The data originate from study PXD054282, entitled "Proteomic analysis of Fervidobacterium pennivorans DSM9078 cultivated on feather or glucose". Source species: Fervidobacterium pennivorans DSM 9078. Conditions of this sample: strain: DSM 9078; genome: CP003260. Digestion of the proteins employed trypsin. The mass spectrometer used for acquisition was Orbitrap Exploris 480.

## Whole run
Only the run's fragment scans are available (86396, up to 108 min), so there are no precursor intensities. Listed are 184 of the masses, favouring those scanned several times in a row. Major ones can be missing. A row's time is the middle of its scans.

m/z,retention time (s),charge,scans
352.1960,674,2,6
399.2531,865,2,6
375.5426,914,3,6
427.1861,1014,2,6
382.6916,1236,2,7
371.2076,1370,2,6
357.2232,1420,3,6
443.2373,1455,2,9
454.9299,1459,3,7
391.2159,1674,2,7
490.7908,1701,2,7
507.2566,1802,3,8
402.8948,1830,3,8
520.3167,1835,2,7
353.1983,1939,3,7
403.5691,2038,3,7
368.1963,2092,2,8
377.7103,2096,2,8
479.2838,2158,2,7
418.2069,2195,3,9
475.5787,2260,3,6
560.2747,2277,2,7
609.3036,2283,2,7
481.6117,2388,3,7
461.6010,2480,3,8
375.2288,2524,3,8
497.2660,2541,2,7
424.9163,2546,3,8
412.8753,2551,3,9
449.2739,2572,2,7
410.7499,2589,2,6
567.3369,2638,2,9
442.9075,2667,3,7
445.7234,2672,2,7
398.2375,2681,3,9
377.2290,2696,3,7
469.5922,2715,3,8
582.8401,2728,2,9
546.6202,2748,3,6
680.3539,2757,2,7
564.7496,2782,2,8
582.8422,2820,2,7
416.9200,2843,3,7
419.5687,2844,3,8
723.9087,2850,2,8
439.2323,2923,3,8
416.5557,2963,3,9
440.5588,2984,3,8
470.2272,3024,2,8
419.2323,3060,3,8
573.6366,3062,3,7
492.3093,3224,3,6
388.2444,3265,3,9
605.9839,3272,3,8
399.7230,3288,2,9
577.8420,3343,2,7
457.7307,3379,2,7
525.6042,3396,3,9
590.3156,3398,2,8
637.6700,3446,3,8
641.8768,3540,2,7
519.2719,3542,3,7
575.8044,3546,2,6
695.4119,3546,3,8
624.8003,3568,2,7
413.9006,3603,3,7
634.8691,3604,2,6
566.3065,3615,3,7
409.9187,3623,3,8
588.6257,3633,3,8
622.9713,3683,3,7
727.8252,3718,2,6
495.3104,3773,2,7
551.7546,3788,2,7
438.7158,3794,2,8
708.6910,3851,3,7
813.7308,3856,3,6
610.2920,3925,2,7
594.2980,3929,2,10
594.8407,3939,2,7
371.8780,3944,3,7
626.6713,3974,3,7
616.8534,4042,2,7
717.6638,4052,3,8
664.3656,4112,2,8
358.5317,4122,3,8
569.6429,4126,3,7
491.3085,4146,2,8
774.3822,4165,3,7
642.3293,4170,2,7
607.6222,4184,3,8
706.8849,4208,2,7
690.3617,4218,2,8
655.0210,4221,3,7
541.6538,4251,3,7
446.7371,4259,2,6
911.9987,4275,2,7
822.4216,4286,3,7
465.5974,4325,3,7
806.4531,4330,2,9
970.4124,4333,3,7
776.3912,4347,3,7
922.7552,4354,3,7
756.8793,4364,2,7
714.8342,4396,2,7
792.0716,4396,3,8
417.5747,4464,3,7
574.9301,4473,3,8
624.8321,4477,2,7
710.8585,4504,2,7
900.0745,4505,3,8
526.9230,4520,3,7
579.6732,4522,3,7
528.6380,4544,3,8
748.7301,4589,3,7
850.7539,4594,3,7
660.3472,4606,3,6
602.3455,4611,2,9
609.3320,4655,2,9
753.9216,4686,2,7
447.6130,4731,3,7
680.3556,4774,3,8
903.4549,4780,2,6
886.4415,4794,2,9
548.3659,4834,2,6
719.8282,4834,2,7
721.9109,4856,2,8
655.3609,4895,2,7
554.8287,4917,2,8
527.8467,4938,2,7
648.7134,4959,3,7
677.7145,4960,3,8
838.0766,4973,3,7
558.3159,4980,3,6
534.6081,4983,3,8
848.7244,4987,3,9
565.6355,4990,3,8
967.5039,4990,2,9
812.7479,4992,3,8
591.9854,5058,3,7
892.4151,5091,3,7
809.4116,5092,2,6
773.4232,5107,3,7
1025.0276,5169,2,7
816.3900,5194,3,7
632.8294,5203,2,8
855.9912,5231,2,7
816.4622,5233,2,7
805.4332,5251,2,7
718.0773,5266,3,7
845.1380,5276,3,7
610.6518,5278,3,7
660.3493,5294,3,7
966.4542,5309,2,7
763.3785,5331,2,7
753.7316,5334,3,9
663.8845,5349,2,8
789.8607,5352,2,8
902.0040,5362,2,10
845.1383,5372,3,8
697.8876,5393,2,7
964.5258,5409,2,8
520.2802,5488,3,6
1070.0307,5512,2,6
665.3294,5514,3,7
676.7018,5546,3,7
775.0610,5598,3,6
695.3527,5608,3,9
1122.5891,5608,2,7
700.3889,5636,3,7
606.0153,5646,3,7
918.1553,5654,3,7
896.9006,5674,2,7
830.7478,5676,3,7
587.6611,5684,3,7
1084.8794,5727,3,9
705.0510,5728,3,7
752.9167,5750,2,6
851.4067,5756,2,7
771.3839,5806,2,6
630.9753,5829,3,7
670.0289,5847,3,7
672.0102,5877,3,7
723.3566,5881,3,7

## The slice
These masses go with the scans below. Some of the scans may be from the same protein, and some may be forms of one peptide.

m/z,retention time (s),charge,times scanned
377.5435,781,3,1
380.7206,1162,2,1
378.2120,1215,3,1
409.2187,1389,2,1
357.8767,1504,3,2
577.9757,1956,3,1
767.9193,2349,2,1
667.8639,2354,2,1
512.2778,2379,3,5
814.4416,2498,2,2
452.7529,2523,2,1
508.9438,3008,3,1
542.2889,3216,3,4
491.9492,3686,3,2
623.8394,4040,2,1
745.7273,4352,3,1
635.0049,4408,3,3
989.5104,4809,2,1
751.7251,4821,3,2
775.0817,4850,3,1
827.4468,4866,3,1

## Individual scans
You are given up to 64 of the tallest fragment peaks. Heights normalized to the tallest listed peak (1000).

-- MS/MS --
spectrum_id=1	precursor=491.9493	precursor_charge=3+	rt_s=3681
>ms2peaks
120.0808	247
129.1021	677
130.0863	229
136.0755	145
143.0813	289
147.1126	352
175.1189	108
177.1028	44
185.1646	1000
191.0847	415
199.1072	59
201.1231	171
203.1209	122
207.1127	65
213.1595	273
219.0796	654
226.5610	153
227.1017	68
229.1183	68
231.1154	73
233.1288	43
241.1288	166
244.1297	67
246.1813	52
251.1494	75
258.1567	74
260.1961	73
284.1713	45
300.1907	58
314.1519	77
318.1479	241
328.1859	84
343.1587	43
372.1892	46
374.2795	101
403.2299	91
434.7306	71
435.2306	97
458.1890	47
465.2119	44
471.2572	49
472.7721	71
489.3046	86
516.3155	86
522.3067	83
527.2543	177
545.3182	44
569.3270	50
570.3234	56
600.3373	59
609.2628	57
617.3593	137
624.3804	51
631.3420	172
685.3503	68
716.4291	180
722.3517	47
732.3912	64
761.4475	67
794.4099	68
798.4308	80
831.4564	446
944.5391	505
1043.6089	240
Peptide: VLSMVLDVQDKVK
Probability correct: 0.99
From: S-layer protein (Ferpe_0956, H9UC23)
What each peak is:
ion	m/z
y1-18	129.1021
y1-17	130.0863
y1	147.1126
a2	185.1646
int(SM-28)	191.0847
int(LS)	201.1231
int(MV-28)	203.1209
b2	213.1595
int(SM)	219.0796
int(LD)	229.1183
int(MV)	231.1154
int(DK)	244.1297
y2	246.1813
b3	300.1907
int(SMV)	318.1479
int(VLD)	328.1859
int(DVQ)	343.1587
int(QDK)	372.1892
y3	374.2795
int(DVQD)	458.1890
int(VQDK)	471.2572
y8^2	472.7721
y4	489.3046
y9^2	522.3067
y5-17	600.3373
y5	617.3593
y11^2	631.3420
y6	716.4291
y7	831.4564
y8	944.5391
y9	1043.6089

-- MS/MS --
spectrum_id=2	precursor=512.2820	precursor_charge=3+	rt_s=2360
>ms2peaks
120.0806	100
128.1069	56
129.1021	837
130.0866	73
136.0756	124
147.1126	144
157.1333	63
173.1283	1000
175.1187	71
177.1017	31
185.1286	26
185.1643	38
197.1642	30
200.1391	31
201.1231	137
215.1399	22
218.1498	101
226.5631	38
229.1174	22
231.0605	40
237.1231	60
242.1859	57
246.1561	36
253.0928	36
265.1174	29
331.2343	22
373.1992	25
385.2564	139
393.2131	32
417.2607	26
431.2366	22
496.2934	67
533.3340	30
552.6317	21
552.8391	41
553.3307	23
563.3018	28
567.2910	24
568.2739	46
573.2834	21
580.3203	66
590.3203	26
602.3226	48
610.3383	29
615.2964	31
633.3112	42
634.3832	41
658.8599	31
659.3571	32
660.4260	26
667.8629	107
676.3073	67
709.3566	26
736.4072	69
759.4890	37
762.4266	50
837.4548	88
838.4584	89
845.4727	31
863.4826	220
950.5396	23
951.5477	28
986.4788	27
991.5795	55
Peptide: SIDDLKTQTTTLAK
Probability correct: 0.99
From: S-layer protein (Ferpe_0956, H9UC23)
What each peak is:
ion	m/z
y1-18	129.1021
y1-17	130.0866
y1	147.1126
int(LA-28)	157.1333
a2	173.1283
int(LA)	185.1286
y2-18	200.1391
b2	201.1231
int(TL)	215.1399
y2	218.1498
int(ID)	229.1174
int(DD)	231.0605
int(LK)	242.1859
y3	331.2343
y9^2	496.2934
y5	533.3340
y10^2	552.8391
y6	634.3832
y12-18^2	658.8599
b12^2	659.3571
y12^2	667.8629
y7	762.4266
y8-18	845.4727
y8	863.4826
y9	991.5795

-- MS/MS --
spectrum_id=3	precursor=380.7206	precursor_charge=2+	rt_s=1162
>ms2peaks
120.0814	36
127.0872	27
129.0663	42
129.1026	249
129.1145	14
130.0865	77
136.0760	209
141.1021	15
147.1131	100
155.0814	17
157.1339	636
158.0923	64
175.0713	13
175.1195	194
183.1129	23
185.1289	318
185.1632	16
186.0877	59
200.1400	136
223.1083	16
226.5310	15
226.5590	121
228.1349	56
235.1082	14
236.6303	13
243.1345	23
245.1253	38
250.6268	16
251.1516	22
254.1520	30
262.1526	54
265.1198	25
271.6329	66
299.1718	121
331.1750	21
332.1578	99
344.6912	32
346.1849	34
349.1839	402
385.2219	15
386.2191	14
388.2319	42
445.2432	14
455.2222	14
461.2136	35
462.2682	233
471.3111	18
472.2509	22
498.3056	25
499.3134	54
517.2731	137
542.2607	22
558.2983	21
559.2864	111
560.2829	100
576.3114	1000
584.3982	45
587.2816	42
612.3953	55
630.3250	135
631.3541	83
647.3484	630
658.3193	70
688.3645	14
Peptide: LANISSR
Probability correct: 0.98
From: S-layer protein (Ferpe_0956, H9UC23)
What each peak is:
ion	m/z
imm. R	129.1145
a2	157.1339
y1-17	158.0923
int(SS)	175.0713
y1	175.1195
b2	185.1289
int(AN)	186.0877
int(NI-28)	200.1400
int(NI)	228.1349
y2-17	245.1253
y2	262.1526
b3	299.1718
y3-18	331.1750
y3-17	332.1578
y3	349.1839
y4-17	445.2432
y4	462.2682
y5-18	558.2983
y5-17	559.2864
y5	576.3114
y6-17	630.3250
y6	647.3484

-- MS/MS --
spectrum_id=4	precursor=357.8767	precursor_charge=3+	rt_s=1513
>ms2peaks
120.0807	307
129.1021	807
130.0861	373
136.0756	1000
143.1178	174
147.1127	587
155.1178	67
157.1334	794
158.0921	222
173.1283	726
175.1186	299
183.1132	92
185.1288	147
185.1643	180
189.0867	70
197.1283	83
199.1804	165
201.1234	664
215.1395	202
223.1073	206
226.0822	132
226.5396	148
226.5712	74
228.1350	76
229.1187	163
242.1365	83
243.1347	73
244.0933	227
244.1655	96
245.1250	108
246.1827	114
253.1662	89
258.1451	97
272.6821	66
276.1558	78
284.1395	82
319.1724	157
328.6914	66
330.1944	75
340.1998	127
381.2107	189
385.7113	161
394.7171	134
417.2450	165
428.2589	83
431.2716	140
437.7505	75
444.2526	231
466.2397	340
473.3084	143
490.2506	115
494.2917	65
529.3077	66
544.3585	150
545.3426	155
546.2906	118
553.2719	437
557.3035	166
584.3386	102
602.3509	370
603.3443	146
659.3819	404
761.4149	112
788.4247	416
Peptide: ALVEDIQRK
Probability correct: 0.99
From: S-layer protein (Ferpe_0956, H9UC23)
What each peak is:
ion	m/z
y1-18	129.1021
y1-17	130.0861
y1	147.1127
a2	157.1334
b2	185.1288
y4^2	272.6821
y5^2	330.1944
y6-18^2	385.7113
y6^2	394.7171
y3	431.2716
y7^2	444.2526
y4	544.3585
y5	659.3819
y6	788.4247

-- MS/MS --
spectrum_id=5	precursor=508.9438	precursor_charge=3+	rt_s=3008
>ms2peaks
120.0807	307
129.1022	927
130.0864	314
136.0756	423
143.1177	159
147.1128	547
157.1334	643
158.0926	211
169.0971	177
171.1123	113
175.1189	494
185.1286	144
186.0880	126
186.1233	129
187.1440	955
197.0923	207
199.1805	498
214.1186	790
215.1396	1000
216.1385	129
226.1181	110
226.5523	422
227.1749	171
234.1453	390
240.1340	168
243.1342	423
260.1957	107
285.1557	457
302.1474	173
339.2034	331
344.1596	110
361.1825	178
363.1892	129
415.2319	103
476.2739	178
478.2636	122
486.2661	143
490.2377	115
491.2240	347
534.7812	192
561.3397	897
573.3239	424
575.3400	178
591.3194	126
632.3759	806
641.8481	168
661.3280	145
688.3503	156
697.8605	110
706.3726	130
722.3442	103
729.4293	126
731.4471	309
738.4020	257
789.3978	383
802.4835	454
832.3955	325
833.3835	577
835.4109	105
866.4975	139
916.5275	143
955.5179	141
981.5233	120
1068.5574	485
Peptide: LETISDKYVELSK
Probability correct: 0.99
From: S-layer protein (Ferpe_0956, H9UC23)
What each peak is:
ion	m/z
y1-18	129.1022
y1-17	130.0864
imm. Y	136.0756
y1	147.1128
a2	215.1396
y2	234.1453
b2	243.1342
y4	476.2739
y9^2	534.7812
y5	575.3400
y10^2	591.3194
y11^2	641.8481
y12-17^2	697.8605
y12^2	706.3726
y6	738.4020
y7	866.4975
y8	981.5233
y9	1068.5574
Probable second peptide in the scan: VNAVAPGFIK (2+, m/z 508.30): b2 214.1186, y2 260.1957, b3 285.1557, y5 561.3397, y6 632.3759, y7 731.4471, y8 802.4835, y9 916.5275

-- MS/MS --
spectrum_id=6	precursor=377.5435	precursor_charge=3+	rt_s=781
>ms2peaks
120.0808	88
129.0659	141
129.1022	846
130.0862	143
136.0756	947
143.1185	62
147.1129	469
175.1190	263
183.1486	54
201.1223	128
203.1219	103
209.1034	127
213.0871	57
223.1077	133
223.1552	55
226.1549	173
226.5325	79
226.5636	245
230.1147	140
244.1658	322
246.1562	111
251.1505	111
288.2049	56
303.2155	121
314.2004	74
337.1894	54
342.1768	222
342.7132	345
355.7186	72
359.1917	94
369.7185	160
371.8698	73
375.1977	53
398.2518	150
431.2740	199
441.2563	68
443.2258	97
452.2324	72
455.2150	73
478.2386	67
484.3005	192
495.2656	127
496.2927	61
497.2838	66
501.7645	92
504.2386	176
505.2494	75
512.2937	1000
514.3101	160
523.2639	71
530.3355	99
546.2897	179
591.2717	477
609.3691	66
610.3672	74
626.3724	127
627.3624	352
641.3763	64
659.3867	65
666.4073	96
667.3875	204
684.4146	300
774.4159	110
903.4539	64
Peptide: KVEDEVQKR
Probability correct: 0.90
From: S-layer protein (Ferpe_0956, H9UC23)
What each peak is:
ion	m/z
y1	175.1190
y2	303.2155
p-17^3	371.8698
y3	431.2740
y7-18^2	443.2258
y7^2	452.2324
b4-17	455.2150
y8^2	501.7645
y4	530.3355
y5-18	641.3763
y5	659.3867
y6	774.4159
y7	903.4539

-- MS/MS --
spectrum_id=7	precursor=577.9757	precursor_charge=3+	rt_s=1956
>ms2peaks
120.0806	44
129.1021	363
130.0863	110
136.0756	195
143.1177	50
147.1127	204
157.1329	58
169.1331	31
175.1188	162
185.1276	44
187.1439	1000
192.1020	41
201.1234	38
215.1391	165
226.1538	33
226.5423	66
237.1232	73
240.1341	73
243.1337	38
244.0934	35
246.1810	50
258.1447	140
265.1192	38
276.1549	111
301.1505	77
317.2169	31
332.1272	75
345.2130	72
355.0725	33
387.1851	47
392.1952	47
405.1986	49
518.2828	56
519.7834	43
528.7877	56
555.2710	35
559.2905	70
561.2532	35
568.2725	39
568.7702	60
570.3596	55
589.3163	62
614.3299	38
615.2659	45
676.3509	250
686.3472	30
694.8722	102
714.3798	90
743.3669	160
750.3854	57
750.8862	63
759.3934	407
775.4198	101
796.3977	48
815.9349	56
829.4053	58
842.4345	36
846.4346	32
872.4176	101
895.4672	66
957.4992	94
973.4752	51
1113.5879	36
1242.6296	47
Peptide: TIEVRDDKVSALEEK
Probability correct: 0.99
From: S-layer protein (Ferpe_0956, H9UC23)
What each peak is:
ion	m/z
y1-18	129.1021
y1-17	130.0863
y1	147.1127
int(AL-28)	157.1329
int(AL)	185.1276
a2	187.1439
b2	215.1391
int(IE)	243.1337
y2-18	258.1447
y2	276.1549
y3-18	387.1851
y3	405.1986
y4	518.2828
b9-18^2	519.7834
b9^2	528.7877
y5	589.3163
y6	676.3509
y12^2	694.8722
b6	714.3798
y13-18^2	750.3854
y13-17^2	750.8862
y13^2	759.3934
y7	775.4198
y14^2	815.9349
b7	829.4053
b8	957.4992

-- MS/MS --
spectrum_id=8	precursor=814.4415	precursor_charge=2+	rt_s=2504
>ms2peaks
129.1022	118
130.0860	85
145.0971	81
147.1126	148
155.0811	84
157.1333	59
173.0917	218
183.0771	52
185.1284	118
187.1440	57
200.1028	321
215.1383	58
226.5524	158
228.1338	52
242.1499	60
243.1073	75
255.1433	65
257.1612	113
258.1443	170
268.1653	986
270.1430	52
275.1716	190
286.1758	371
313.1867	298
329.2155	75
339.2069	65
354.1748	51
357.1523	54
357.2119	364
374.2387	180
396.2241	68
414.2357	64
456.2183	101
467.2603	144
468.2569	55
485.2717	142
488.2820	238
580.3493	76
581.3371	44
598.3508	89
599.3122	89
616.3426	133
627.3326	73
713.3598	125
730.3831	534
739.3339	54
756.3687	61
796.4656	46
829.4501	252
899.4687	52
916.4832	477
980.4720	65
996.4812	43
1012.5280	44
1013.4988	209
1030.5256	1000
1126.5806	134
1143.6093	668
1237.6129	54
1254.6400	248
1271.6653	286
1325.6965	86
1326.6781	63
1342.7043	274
Peptide: ATIAQLNSVNQNVQK
Probability correct: 0.99
From: S-layer protein (Ferpe_0956, H9UC23)
What each peak is:
ion	m/z
y1-18	129.1022
y1-17	130.0860
a2	145.0971
y1	147.1126
b2-18	155.0811
int(IA-28)	157.1333
b2	173.0917
int(IA)	185.1284
int(TI-28)	187.1440
int(AQ)	200.1028
int(TI)	215.1383
int(LN)	228.1338
int(QL)	242.1499
int(NQ)	243.1073
y2-18	257.1612
y2-17	258.1443
b3-18	268.1653
y2	275.1716
b3	286.1758
int(IAQ)	313.1867
a4	329.2155
int(NQN)	357.1523
b4	357.2119
y3	374.2387
int(TIAQ)	414.2357
int(VNQN)	456.2183
b5-18	467.2603
b5	485.2717
y4	488.2820
b6-18	580.3493
b6	598.3508
y5-17	599.3122
y5	616.3426
y11-18^2	627.3326
y6-17	713.3598
y6	730.3831
y7	829.4501
y8	916.4832
y9-17	1013.4988
y9	1030.5256
y10-17	1126.5806
y10	1143.6093
b12-17	1237.6129
b12	1254.6400
y11	1271.6653
y12	1342.7043

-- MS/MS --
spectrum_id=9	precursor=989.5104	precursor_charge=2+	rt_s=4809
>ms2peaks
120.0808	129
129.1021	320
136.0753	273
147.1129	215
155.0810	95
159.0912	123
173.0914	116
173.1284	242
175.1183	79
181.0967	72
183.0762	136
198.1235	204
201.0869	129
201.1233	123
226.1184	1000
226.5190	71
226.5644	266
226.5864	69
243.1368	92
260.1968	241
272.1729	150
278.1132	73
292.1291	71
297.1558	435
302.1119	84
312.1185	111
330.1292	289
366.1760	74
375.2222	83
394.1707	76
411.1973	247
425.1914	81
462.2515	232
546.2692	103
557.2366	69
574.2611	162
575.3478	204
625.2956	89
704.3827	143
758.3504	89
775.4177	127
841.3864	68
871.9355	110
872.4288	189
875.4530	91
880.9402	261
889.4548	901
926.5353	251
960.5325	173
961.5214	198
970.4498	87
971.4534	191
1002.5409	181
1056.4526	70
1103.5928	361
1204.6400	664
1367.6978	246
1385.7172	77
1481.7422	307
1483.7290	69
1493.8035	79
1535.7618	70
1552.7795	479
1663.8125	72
Peptide: SLPQANYTTINAELSDLK
Probability correct: 0.99
From: S-layer protein (Ferpe_0956, H9UC23)
What each peak is:
ion	m/z
y1-18	129.1021
imm. Y	136.0753
y1	147.1129
int(AE-28)	173.0914
a2	173.1284
int(AE-18)	183.0762
int(PQ-28)	198.1235
int(AE)	201.0869
b2	201.1233
int(PQ)	226.1184
y2	260.1968
int(NY)	278.1132
int(PQA)	297.1558
y3	375.2222
int(PQAN)	411.1973
y4	462.2515
int(PQANY)	574.2611
y6	704.3827
y7	775.4177
y8-17	872.4288
y16-17^2	880.9402
y8	889.4548
y9	1002.5409
y10	1103.5928
y11	1204.6400
y12	1367.6978
y13	1481.7422
y14-17	1535.7618
y14	1552.7795
y15-17	1663.8125

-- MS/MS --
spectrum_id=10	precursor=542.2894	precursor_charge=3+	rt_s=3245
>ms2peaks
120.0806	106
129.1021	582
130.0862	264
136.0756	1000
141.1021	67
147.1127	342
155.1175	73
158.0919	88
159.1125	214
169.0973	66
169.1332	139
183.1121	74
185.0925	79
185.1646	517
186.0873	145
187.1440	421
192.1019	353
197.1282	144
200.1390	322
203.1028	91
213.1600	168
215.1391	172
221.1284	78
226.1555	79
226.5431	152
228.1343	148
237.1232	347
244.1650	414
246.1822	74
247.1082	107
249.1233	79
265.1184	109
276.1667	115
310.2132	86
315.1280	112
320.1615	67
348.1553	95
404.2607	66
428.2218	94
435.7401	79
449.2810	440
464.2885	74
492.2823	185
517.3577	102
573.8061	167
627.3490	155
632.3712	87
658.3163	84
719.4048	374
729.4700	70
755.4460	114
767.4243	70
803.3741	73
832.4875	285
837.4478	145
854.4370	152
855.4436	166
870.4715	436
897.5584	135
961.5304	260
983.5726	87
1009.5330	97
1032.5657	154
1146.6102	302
Peptide: YTTINAELSDLKTR
Probability correct: 0.99
From: S-layer protein (Ferpe_0956, H9UC23)
What each peak is:
ion	m/z
imm. Y	136.0756
y1-17	158.0919
a2	237.1232
b2-18	247.1082
b2	265.1184
y2	276.1667
int(NAE)	315.1280
b3-18	348.1553
y3	404.2607
y10^2	573.8061
y5	632.3712
y6	719.4048
y7	832.4875
y8	961.5304
y9	1032.5657
y10	1146.6102

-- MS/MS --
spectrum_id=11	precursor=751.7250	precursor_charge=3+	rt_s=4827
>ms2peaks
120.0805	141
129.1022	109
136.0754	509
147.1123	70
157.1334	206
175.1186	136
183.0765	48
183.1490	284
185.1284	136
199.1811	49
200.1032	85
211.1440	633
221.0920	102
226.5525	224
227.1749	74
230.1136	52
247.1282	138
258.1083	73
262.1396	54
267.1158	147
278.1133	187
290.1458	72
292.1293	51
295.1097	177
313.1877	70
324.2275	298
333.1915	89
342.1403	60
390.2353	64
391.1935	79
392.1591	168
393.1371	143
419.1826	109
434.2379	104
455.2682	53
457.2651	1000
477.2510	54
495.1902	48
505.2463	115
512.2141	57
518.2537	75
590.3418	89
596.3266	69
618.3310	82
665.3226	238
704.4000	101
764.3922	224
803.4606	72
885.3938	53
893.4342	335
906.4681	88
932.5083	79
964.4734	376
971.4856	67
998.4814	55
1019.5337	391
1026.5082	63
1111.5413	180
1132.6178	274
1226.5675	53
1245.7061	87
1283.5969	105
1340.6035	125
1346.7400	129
Peptide: LAQESSYQTLLSEVNSLKDK
Probability correct: 0.99
From: S-layer protein (Ferpe_0956, H9UC23)
What each peak is:
ion	m/z
y1-18	129.1022
imm. Y	136.0754
y1	147.1123
a2	157.1334
b2	185.1284
y2	262.1396
b3	313.1877
y3	390.2353
y5	590.3418
y6	704.4000
y7	803.4606
y16^2	906.4681
y8	932.5083
y9	1019.5337
y18-17^2	1026.5082
y10	1132.6178
y11	1245.7061
y12	1346.7400
Probable second peptide in the scan: YGGDFAEVFVEDR (2+, m/z 752.34): y1 175.1186, b2 221.0920, b3 278.1133, y2 290.1458, b4 393.1371, y4 518.2537, y5 665.3226, y6 764.3922, y7 893.4342, y8 964.4734, y9 1111.5413, y10 1226.5675, y11 1283.5969, y12 1340.6035

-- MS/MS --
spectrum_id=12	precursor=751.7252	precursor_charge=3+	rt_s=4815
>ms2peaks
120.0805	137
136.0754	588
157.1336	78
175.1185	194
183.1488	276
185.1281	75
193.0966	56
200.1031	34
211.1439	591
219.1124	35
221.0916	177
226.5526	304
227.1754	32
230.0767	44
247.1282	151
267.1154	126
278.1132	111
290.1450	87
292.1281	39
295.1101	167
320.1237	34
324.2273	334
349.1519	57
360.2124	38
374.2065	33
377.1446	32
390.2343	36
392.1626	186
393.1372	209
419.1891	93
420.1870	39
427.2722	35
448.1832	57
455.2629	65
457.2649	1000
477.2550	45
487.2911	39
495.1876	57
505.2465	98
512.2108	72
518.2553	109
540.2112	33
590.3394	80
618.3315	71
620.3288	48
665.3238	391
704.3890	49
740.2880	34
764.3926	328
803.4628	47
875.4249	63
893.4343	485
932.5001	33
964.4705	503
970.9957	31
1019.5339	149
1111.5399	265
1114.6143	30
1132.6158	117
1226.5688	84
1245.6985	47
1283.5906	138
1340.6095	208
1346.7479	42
Same precursor as scan 11 and at about the same time. Recurring here: scan 11's y3, y6, y7, y8, y9, y10, y11 and y12.
Peptide: LAQESSYQTLLSEVNSLKDK
Probability correct: 0.99
From: S-layer protein (Ferpe_0956, H9UC23)
What each peak is:
ion	m/z
imm. Y	136.0754
a2	157.1336
b2	185.1281
y3	390.2343
y6	704.3890
y7	803.4628
y8	932.5001
y17^2	970.9957
y9	1019.5339
y10-18	1114.6143
y10	1132.6158
y11	1245.6985
y12	1346.7479
Probable second peptide in the scan: YGGDFAEVFVEDR (2+, m/z 752.34): y1 175.1185, b2 221.0916, b3 278.1132, y2 290.1450, b4 393.1372, y3 419.1891, y4 518.2553, b5 540.2112, y5 665.3238, b7 740.2880, y6 764.3926, y7 893.4343, y8 964.4705, y9 1111.5399, y10 1226.5688, y11 1283.5906, y12 1340.6095

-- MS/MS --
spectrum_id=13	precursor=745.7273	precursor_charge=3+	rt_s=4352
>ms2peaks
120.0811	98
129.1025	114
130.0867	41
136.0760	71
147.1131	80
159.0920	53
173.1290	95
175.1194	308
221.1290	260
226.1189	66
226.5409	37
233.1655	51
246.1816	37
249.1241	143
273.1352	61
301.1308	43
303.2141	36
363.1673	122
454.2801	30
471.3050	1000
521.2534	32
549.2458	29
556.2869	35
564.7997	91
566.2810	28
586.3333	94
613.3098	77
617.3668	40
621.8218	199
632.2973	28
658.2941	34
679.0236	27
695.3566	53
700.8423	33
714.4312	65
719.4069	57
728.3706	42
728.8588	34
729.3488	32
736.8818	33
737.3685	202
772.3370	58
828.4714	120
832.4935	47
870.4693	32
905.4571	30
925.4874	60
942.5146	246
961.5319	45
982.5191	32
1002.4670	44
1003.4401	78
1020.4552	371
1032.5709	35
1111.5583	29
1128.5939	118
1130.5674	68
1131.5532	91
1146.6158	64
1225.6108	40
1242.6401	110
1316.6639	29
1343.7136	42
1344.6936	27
Compared with scan 9, this peptide measures about 257.15 Da heavier. Shifted by that mass: that scan's y4 to 719.4069 (y6 here), y6 to 961.5319 (y8 here), y7 to 1032.5709 (y9 here), y8 to 1146.6158 (y10 here).
Peptide: SLPQANYTTINAELSDLKTR
Probability correct: 0.90
From: S-layer protein (Ferpe_0956, H9UC23)
What each peak is:
ion	m/z
imm. Y	136.0760
a2	173.1290
y1	175.1194
y10-18^2	564.7997
y18^3	679.0236
y6	719.4069
y7	832.4935
y8	961.5319
y9	1032.5709
y10-18	1128.5939
y10	1146.6158
y12-17	1343.7136

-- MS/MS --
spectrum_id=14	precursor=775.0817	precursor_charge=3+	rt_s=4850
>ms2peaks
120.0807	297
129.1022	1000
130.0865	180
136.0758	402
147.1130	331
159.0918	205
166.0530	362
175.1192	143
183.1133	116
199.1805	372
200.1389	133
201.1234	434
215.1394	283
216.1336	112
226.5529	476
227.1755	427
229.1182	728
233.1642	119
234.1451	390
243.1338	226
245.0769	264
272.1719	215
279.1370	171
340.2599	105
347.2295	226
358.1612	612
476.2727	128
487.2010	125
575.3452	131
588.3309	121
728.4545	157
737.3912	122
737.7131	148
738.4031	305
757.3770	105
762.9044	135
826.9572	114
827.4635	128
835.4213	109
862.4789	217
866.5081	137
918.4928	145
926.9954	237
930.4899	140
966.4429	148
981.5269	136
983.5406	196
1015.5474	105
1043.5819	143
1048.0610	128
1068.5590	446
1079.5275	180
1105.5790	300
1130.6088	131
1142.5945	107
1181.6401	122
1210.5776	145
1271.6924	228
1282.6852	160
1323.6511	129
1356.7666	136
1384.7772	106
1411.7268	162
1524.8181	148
Against scan 5, this peptide measures about 798.41 Da heavier. The peaks in common include scan 5's y1, y2, y4, y5, y6, y8 and y9. Shifted by that mass, divided by the ion's charge: that scan's y12^2 to 1105.5790 (y19^2 here).
Peptide: IDELEAKLETISDKYVELSK
Probability correct: 0.99
From: S-layer protein (Ferpe_0956, H9UC23)
What each peak is:
ion	m/z
y1-18	129.1022
y1-17	130.0865
imm. Y	136.0758
y1	147.1130
int(AK)	200.1389
a2	201.1234
int(TI)	215.1394
y2-18	216.1336
b2	229.1182
y2	234.1451
int(EL)	243.1338
int(DE)	245.0769
y3	347.2295
b3	358.1612
y4	476.2727
int(DELE)	487.2010
y5	575.3452
y19^3	737.3912
y6	738.4031
y14^2	826.9572
y14^2+i	827.4635
y15^2	862.4789
y16-17^2	918.4928
y16^2	926.9954
y8	981.5269
y17^2	983.5406
y18^2	1048.0610
y9	1068.5590
y19^2	1105.5790
b10	1142.5945
y10	1181.6401
y11	1282.6852
y12	1411.7268
y13	1524.8181

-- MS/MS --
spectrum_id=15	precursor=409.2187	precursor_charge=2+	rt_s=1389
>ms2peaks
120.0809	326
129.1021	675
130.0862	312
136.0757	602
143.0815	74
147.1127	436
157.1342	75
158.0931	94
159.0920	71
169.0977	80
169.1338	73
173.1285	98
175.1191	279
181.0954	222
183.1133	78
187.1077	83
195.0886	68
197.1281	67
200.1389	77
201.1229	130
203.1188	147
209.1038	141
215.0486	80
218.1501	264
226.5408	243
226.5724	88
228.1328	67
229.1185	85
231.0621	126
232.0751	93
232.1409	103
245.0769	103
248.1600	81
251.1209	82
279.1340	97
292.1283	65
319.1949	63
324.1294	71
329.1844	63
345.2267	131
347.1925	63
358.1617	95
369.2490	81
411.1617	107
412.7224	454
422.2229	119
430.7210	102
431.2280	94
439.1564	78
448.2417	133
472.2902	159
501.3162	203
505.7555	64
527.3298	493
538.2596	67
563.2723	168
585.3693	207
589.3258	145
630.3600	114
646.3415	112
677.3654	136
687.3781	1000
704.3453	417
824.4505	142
Compared with scan 14, the neutral mass is about 1505.80 Da lighter. The peaks in common include that scan's b2, b3 and y1.
Peptide: IDELEAK
Probability correct: 0.85
Alternatives: LDLEEAK, 0.10
From: S-layer protein (Ferpe_0956, H9UC23)
What each peak is for the leading candidate:
ion	m/z
y1-18	129.1021
y1-17	130.0862
y1	147.1127
y2-18	200.1389
a2	201.1229
y2	218.1501
b2	229.1185
y3-18	329.1844
y3	347.1925
b3	358.1617
y5	589.3258
y6	704.3453

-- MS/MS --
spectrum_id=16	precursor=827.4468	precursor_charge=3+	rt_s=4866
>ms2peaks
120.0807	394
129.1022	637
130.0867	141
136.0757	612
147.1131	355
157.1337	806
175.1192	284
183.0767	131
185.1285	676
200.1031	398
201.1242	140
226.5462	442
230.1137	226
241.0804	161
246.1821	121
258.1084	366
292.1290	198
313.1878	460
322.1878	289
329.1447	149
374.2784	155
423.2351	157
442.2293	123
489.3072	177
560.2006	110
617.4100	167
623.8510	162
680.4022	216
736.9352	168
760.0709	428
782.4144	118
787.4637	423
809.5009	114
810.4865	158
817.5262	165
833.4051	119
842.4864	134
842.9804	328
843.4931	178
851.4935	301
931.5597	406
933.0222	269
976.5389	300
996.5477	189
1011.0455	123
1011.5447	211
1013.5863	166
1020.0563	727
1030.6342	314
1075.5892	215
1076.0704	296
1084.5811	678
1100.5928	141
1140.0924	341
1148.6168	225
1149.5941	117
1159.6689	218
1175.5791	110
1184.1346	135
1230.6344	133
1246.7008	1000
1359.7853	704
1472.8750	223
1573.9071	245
Compared with scan 12, this peptide measures about 227.16 Da heavier. The peaks in common include that scan's b2. Shifted by that mass: that scan's y3 to 617.4100 (y5 here), y6 to 931.5597 (y8 here), y7 to 1030.6342 (y9 here), y8 to 1159.6689 (y10 here), y9 to 1246.7008 (y11 here).
Peptide: LAQESSYQTLLSEVNSLKDKVK
Probability correct: 0.99
From: S-layer protein (Ferpe_0956, H9UC23)
What each peak is:
ion	m/z
y1-18	129.1022
y1-17	130.0867
imm. Y	136.0757
y1	147.1131
a2	157.1337
b2	185.1285
int(AQ)	200.1031
int(LS)	201.1242
int(QT)	230.1137
y2	246.1821
int(QE)	258.1084
int(YQ)	292.1290
b3	313.1878
int(AQE)	329.1447
y3	374.2784
b4	442.2293
y4	489.3072
y5	617.4100
y11^2	623.8510
y12^2	680.4022
y13^2	736.9352
y14^2	787.4637
y7	817.5262
y15-18^2	842.4864
y15-17^2	842.9804
y15^2	851.4935
y8	931.5597
y16^2	933.0222
y17^2	976.5389
y18-18^2	1011.0455
y18-17^2	1011.5447
y9-17	1013.5863
y18^2	1020.0563
y9	1030.6342
y19-18^2	1075.5892
y19-17^2	1076.0704
y19^2	1084.5811
y20-17^2	1140.0924
y20^2	1148.6168
y10	1159.6689
y21^2	1184.1346
y11	1246.7008
y12	1359.7853
y13	1472.8750
y14	1573.9071

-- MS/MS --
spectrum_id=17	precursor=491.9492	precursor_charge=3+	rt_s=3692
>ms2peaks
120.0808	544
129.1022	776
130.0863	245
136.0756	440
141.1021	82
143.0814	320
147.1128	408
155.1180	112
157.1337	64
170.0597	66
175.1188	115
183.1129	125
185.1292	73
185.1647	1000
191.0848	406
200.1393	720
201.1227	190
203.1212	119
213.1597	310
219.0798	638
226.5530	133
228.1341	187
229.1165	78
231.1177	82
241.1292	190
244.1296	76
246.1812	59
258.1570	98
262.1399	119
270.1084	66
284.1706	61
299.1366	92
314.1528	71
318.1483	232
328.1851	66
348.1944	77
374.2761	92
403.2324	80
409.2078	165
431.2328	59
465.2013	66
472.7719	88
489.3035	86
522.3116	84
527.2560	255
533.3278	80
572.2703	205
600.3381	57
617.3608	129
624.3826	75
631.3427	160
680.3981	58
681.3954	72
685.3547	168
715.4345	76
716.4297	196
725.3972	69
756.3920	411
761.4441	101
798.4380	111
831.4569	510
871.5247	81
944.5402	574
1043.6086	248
Same precursor as scan 1 and at about the same time. The peaks in common include that scan's y5, y6, y7, y8, y8^2, y9, y9^2 and y11^2.
Peptide: VLSMVLDVQDKVK
Probability correct: 0.99
From: S-layer protein (Ferpe_0956, H9UC23)
What each peak is:
ion	m/z
y1-18	129.1022
y1-17	130.0863
y1	147.1128
a2	185.1647
b2	213.1597
y2	246.1812
int(SMV)	318.1483
int(VLD)	328.1851
y3	374.2761
b4	431.2328
y8^2	472.7719
y4	489.3035
y9^2	522.3116
y5-17	600.3381
y5	617.3608
y11^2	631.3427
y6	716.4297
y7	831.4569
y8	944.5402
y9	1043.6086

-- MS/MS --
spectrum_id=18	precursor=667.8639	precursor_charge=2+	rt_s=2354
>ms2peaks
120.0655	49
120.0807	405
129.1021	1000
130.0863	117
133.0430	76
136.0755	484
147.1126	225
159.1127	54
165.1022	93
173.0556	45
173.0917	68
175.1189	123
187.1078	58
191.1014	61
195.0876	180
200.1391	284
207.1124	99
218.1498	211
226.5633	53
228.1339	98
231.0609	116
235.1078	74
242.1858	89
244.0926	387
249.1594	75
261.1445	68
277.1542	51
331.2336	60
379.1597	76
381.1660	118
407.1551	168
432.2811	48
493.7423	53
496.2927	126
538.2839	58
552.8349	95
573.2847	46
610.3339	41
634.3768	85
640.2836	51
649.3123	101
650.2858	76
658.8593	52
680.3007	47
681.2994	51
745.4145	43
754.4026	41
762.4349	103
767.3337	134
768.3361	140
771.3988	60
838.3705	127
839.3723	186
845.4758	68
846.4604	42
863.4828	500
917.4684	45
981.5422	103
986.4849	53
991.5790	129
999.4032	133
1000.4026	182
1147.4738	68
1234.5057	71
Compared with scan 2, this peptide measures about 200.11 Da lighter. Shared peaks include scan 2's y2, y3, y6, y7, y8, y9, y9^2 and y10^2.
Peptide: DDLKTQTTTLAK
Probability correct: 0.99
From: S-layer protein (Ferpe_0956, H9UC23)
What each peak is:
ion	m/z
y1-18	129.1021
y1-17	130.0863
y1	147.1126
y2-18	200.1391
y2	218.1498
b2	231.0609
y3	331.2336
y4	432.2811
b9-18^2	493.7423
y9^2	496.2927
y10^2	552.8349
b5	573.2847
y6	634.3768
p-18^2	658.8593
y7-17	745.4145
y7	762.4349
y8-18	845.4758
y8-17	846.4604
y8	863.4828
b9-18	986.4849
y9	991.5790

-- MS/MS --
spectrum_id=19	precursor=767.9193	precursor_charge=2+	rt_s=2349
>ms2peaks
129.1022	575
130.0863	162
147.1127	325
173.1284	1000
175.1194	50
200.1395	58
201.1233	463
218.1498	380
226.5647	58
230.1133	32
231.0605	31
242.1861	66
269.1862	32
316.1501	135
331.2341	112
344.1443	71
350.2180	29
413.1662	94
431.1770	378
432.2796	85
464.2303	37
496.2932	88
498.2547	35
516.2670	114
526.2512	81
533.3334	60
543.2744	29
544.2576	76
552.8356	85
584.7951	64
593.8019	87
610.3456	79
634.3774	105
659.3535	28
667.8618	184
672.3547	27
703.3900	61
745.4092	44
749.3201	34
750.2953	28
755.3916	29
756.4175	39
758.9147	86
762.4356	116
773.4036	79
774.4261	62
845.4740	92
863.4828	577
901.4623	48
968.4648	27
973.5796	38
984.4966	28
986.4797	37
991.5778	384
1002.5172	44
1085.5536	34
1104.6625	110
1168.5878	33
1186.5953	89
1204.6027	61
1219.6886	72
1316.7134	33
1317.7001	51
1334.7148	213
The same neutral mass as scan 2, at another charge and at about the same time. Recurring here: scan 2's y5, y6, y7, y8, y9, y9^2, y10^2 and y12^2.
Peptide: SIDDLKTQTTTLAK
Probability correct: 0.99
From: S-layer protein (Ferpe_0956, H9UC23)
What each peak is:
ion	m/z
y1-18	129.1022
y1-17	130.0863
y1	147.1127
a2	173.1284
y2-18	200.1395
b2	201.1233
y2	218.1498
int(TQ)	230.1133
int(DD)	231.0605
int(LK)	242.1861
b3	316.1501
y3	331.2341
int(IDD)	344.1443
b4-18	413.1662
b4	431.1770
y4	432.2796
y9^2	496.2932
a5	516.2670
b5-18	526.2512
y5	533.3334
b10-18^2	543.2744
b5	544.2576
y10^2	552.8356
b11-18^2	593.8019
y11^2	610.3456
y6	634.3774
b12^2	659.3535
y12^2	667.8618
b6	672.3547
y7-17	745.4092
b7-18	755.3916
p-18^2	758.9147
y7	762.4356
b7	773.4036
y8-18	845.4740
y8	863.4828
b8	901.4623
b9-18	984.4966
y9	991.5778
b9	1002.5172
b10-18	1085.5536
y10	1104.6625
b11-18	1186.5953
b11	1204.6027
y11	1219.6886
y12-18	1316.7134
b12	1317.7001
y12	1334.7148

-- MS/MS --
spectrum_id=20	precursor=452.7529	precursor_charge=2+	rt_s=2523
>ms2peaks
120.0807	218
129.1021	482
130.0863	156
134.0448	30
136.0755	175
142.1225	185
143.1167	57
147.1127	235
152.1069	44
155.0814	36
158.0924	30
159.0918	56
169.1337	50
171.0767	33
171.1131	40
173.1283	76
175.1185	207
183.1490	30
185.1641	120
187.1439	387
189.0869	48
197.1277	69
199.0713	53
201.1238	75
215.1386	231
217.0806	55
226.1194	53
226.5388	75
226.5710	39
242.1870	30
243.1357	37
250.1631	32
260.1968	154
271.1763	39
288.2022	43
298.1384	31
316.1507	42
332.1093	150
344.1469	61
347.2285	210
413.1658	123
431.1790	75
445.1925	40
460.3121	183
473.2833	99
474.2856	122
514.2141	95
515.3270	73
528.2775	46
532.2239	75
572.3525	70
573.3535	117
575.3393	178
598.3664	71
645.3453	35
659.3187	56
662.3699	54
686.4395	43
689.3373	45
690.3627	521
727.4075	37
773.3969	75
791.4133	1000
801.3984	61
Peptide: ITDDLSLK
Probability correct: 0.99
From: S-layer protein (Ferpe_0956, H9UC23)
What each peak is:
ion	m/z
y1-18	129.1021
y1-17	130.0863
y1	147.1127
int(LS-28)	173.1283
a2	187.1439
int(TD-28)	189.0869
b2-18	197.1277
int(TD-18)	199.0713
int(LS)	201.1238
b2	215.1386
int(TD)	217.0806
y2-18	242.1870
y2	260.1968
int(DLS-18)	298.1384
int(DLS)	316.1507
int(TDD)	332.1093
int(DDL)	344.1469
y3	347.2285
int(DDLS)	431.1790
b4	445.1925
y4	460.3121
y5	575.3393
y6	690.3627
y7-18	773.3969
y7	791.4133

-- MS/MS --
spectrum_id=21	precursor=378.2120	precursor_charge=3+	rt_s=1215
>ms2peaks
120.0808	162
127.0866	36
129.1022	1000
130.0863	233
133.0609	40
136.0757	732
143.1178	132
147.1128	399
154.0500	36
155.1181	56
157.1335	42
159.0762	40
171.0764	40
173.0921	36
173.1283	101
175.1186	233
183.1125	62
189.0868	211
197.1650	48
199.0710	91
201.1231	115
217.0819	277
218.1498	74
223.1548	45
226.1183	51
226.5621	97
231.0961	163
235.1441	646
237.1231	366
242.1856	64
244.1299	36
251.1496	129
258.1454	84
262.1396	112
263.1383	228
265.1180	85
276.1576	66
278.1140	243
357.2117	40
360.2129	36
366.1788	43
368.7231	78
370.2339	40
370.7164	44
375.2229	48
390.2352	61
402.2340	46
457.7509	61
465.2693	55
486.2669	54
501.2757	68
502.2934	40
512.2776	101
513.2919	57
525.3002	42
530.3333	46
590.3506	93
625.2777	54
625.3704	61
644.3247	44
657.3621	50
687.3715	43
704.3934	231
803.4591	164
Relative to scan 11, this peptide measures about 1120.54 Da lighter. Recurring here: that scan's y1, y2, y3, y5, y6 and y7.
Peptide: LSEVNSLKDK
Probability correct: 0.99
From: S-layer protein (Ferpe_0956, H9UC23)
What each peak is:
ion	m/z
y1-18	129.1022
y1-17	130.0863
y1	147.1128
a2	173.1283
b2-18	183.1125
b2	201.1231
y2-18	244.1299
y2	262.1396
int(LKD)	357.2117
y3	390.2352
y7^2	402.2340
y8-18^2	457.7509
y5	590.3506
y6-17	687.3715
y6	704.3934
y7	803.4591

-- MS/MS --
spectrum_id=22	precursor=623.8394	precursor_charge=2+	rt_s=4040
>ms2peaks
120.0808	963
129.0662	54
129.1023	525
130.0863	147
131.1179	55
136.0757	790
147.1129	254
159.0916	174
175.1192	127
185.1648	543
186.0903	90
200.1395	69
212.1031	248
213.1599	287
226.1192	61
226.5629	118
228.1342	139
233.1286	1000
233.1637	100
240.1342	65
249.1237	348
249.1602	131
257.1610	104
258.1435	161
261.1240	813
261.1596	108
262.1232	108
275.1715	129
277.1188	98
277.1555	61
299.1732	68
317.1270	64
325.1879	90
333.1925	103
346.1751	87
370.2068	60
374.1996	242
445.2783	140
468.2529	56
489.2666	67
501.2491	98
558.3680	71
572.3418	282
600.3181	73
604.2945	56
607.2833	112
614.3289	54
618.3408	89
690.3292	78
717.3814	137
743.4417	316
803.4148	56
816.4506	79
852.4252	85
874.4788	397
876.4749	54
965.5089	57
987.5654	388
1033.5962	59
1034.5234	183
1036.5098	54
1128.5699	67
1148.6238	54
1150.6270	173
Peptide: VLSMVLDVDQK
Probability correct: 0.40
Alternatives: VLSMVLDVQDK, 0.35
What each peak is for the leading candidate:
ion	m/z
y1-18	129.1023
y1-17	130.0863
y1	147.1129
a2	185.1648
b2	213.1599
y2-18	257.1610
y2-17	258.1435
y2	275.1715
y4	489.2666
y5	604.2945
y6	717.3814
y7	816.4506
y9	1034.5234

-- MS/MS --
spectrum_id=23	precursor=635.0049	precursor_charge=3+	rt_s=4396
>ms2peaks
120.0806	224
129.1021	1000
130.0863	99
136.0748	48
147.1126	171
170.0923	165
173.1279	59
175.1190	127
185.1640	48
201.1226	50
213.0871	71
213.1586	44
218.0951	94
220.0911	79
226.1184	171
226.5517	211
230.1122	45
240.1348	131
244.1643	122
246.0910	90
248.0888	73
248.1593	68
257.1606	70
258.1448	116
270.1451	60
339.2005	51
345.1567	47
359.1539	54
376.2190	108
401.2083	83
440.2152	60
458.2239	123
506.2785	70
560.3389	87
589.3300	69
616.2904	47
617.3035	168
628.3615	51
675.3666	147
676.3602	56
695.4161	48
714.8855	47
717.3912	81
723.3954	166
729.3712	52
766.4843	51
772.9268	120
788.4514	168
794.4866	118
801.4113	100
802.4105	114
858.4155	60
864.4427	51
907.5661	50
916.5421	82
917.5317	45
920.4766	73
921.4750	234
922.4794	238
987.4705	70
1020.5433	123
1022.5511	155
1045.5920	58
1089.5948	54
Peptide: DDKVSALEEKLDALTQK
Probability correct: 0.99
From: S-layer protein (Ferpe_0956, H9UC23)
What each peak is:
ion	m/z
y1-18	129.1021
y1-17	130.0863
y1	147.1126
y2-18	257.1606
y2-17	258.1448
b3	359.1539
y3	376.2190
b4-18	440.2152
b4	458.2239
y5	560.3389
b6	616.2904
y6	675.3666
y13-17^2	714.8855
y13^2	723.3954
b7	729.3712
y14^2	772.9268
y7	788.4514
b8	858.4155
y8	916.5421
b9	987.4705
y9	1045.5920

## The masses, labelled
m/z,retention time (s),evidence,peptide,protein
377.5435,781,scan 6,KVEDEVQKR,S-layer protein (H9UC23)
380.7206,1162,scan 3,LANISSR,S-layer protein (H9UC23)
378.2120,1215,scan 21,LSEVNSLKDK,S-layer protein (H9UC23)
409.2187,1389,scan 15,IDELEAK,S-layer protein (H9UC23)
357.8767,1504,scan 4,ALVEDIQRK,S-layer protein (H9UC23)
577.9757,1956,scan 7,TIEVRDDKVSALEEK,S-layer protein (H9UC23)
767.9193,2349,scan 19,SIDDLKTQTTTLAK,S-layer protein (H9UC23)
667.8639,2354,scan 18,DDLKTQTTTLAK,S-layer protein (H9UC23)
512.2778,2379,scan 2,SIDDLKTQTTTLAK,S-layer protein (H9UC23)
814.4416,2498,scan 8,ATIAQLNSVNQNVQK,S-layer protein (H9UC23)
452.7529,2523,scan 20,ITDDLSLK,S-layer protein (H9UC23)
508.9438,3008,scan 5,LETISDKYVELSK,S-layer protein (H9UC23)
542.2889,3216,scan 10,YTTINAELSDLKTR,S-layer protein (H9UC23)
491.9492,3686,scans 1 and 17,VLSMVLDVQDKVK,S-layer protein (H9UC23)
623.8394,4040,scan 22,VLSMVLDVDQK (only a guess),-
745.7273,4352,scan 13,SLPQANYTTINAELSDLKTR,S-layer protein (H9UC23)
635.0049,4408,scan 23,DDKVSALEEKLDALTQK,S-layer protein (H9UC23)
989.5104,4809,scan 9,SLPQANYTTINAELSDLK,S-layer protein (H9UC23)
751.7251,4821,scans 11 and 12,LAQESSYQTLLSEVNSLKDK,S-layer protein (H9UC23)
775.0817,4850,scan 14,IDELEAKLETISDKYVELSK,S-layer protein (H9UC23)
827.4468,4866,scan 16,LAQESSYQTLLSEVNSLKDKVK,S-layer protein (H9UC23)

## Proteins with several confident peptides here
- Scans 1, 2, 3, 4, 5, 6, 7, 8, 9, 10, 11, 12, 13, 14, 15, 16, 17, 18, 19, 20, 21 and 23: 19 peptides of S-layer protein (Ferpe_0956, H9UC23). These scans cover residues 486-494, 498-591, 620-639 and 646-681 of its 970 residues.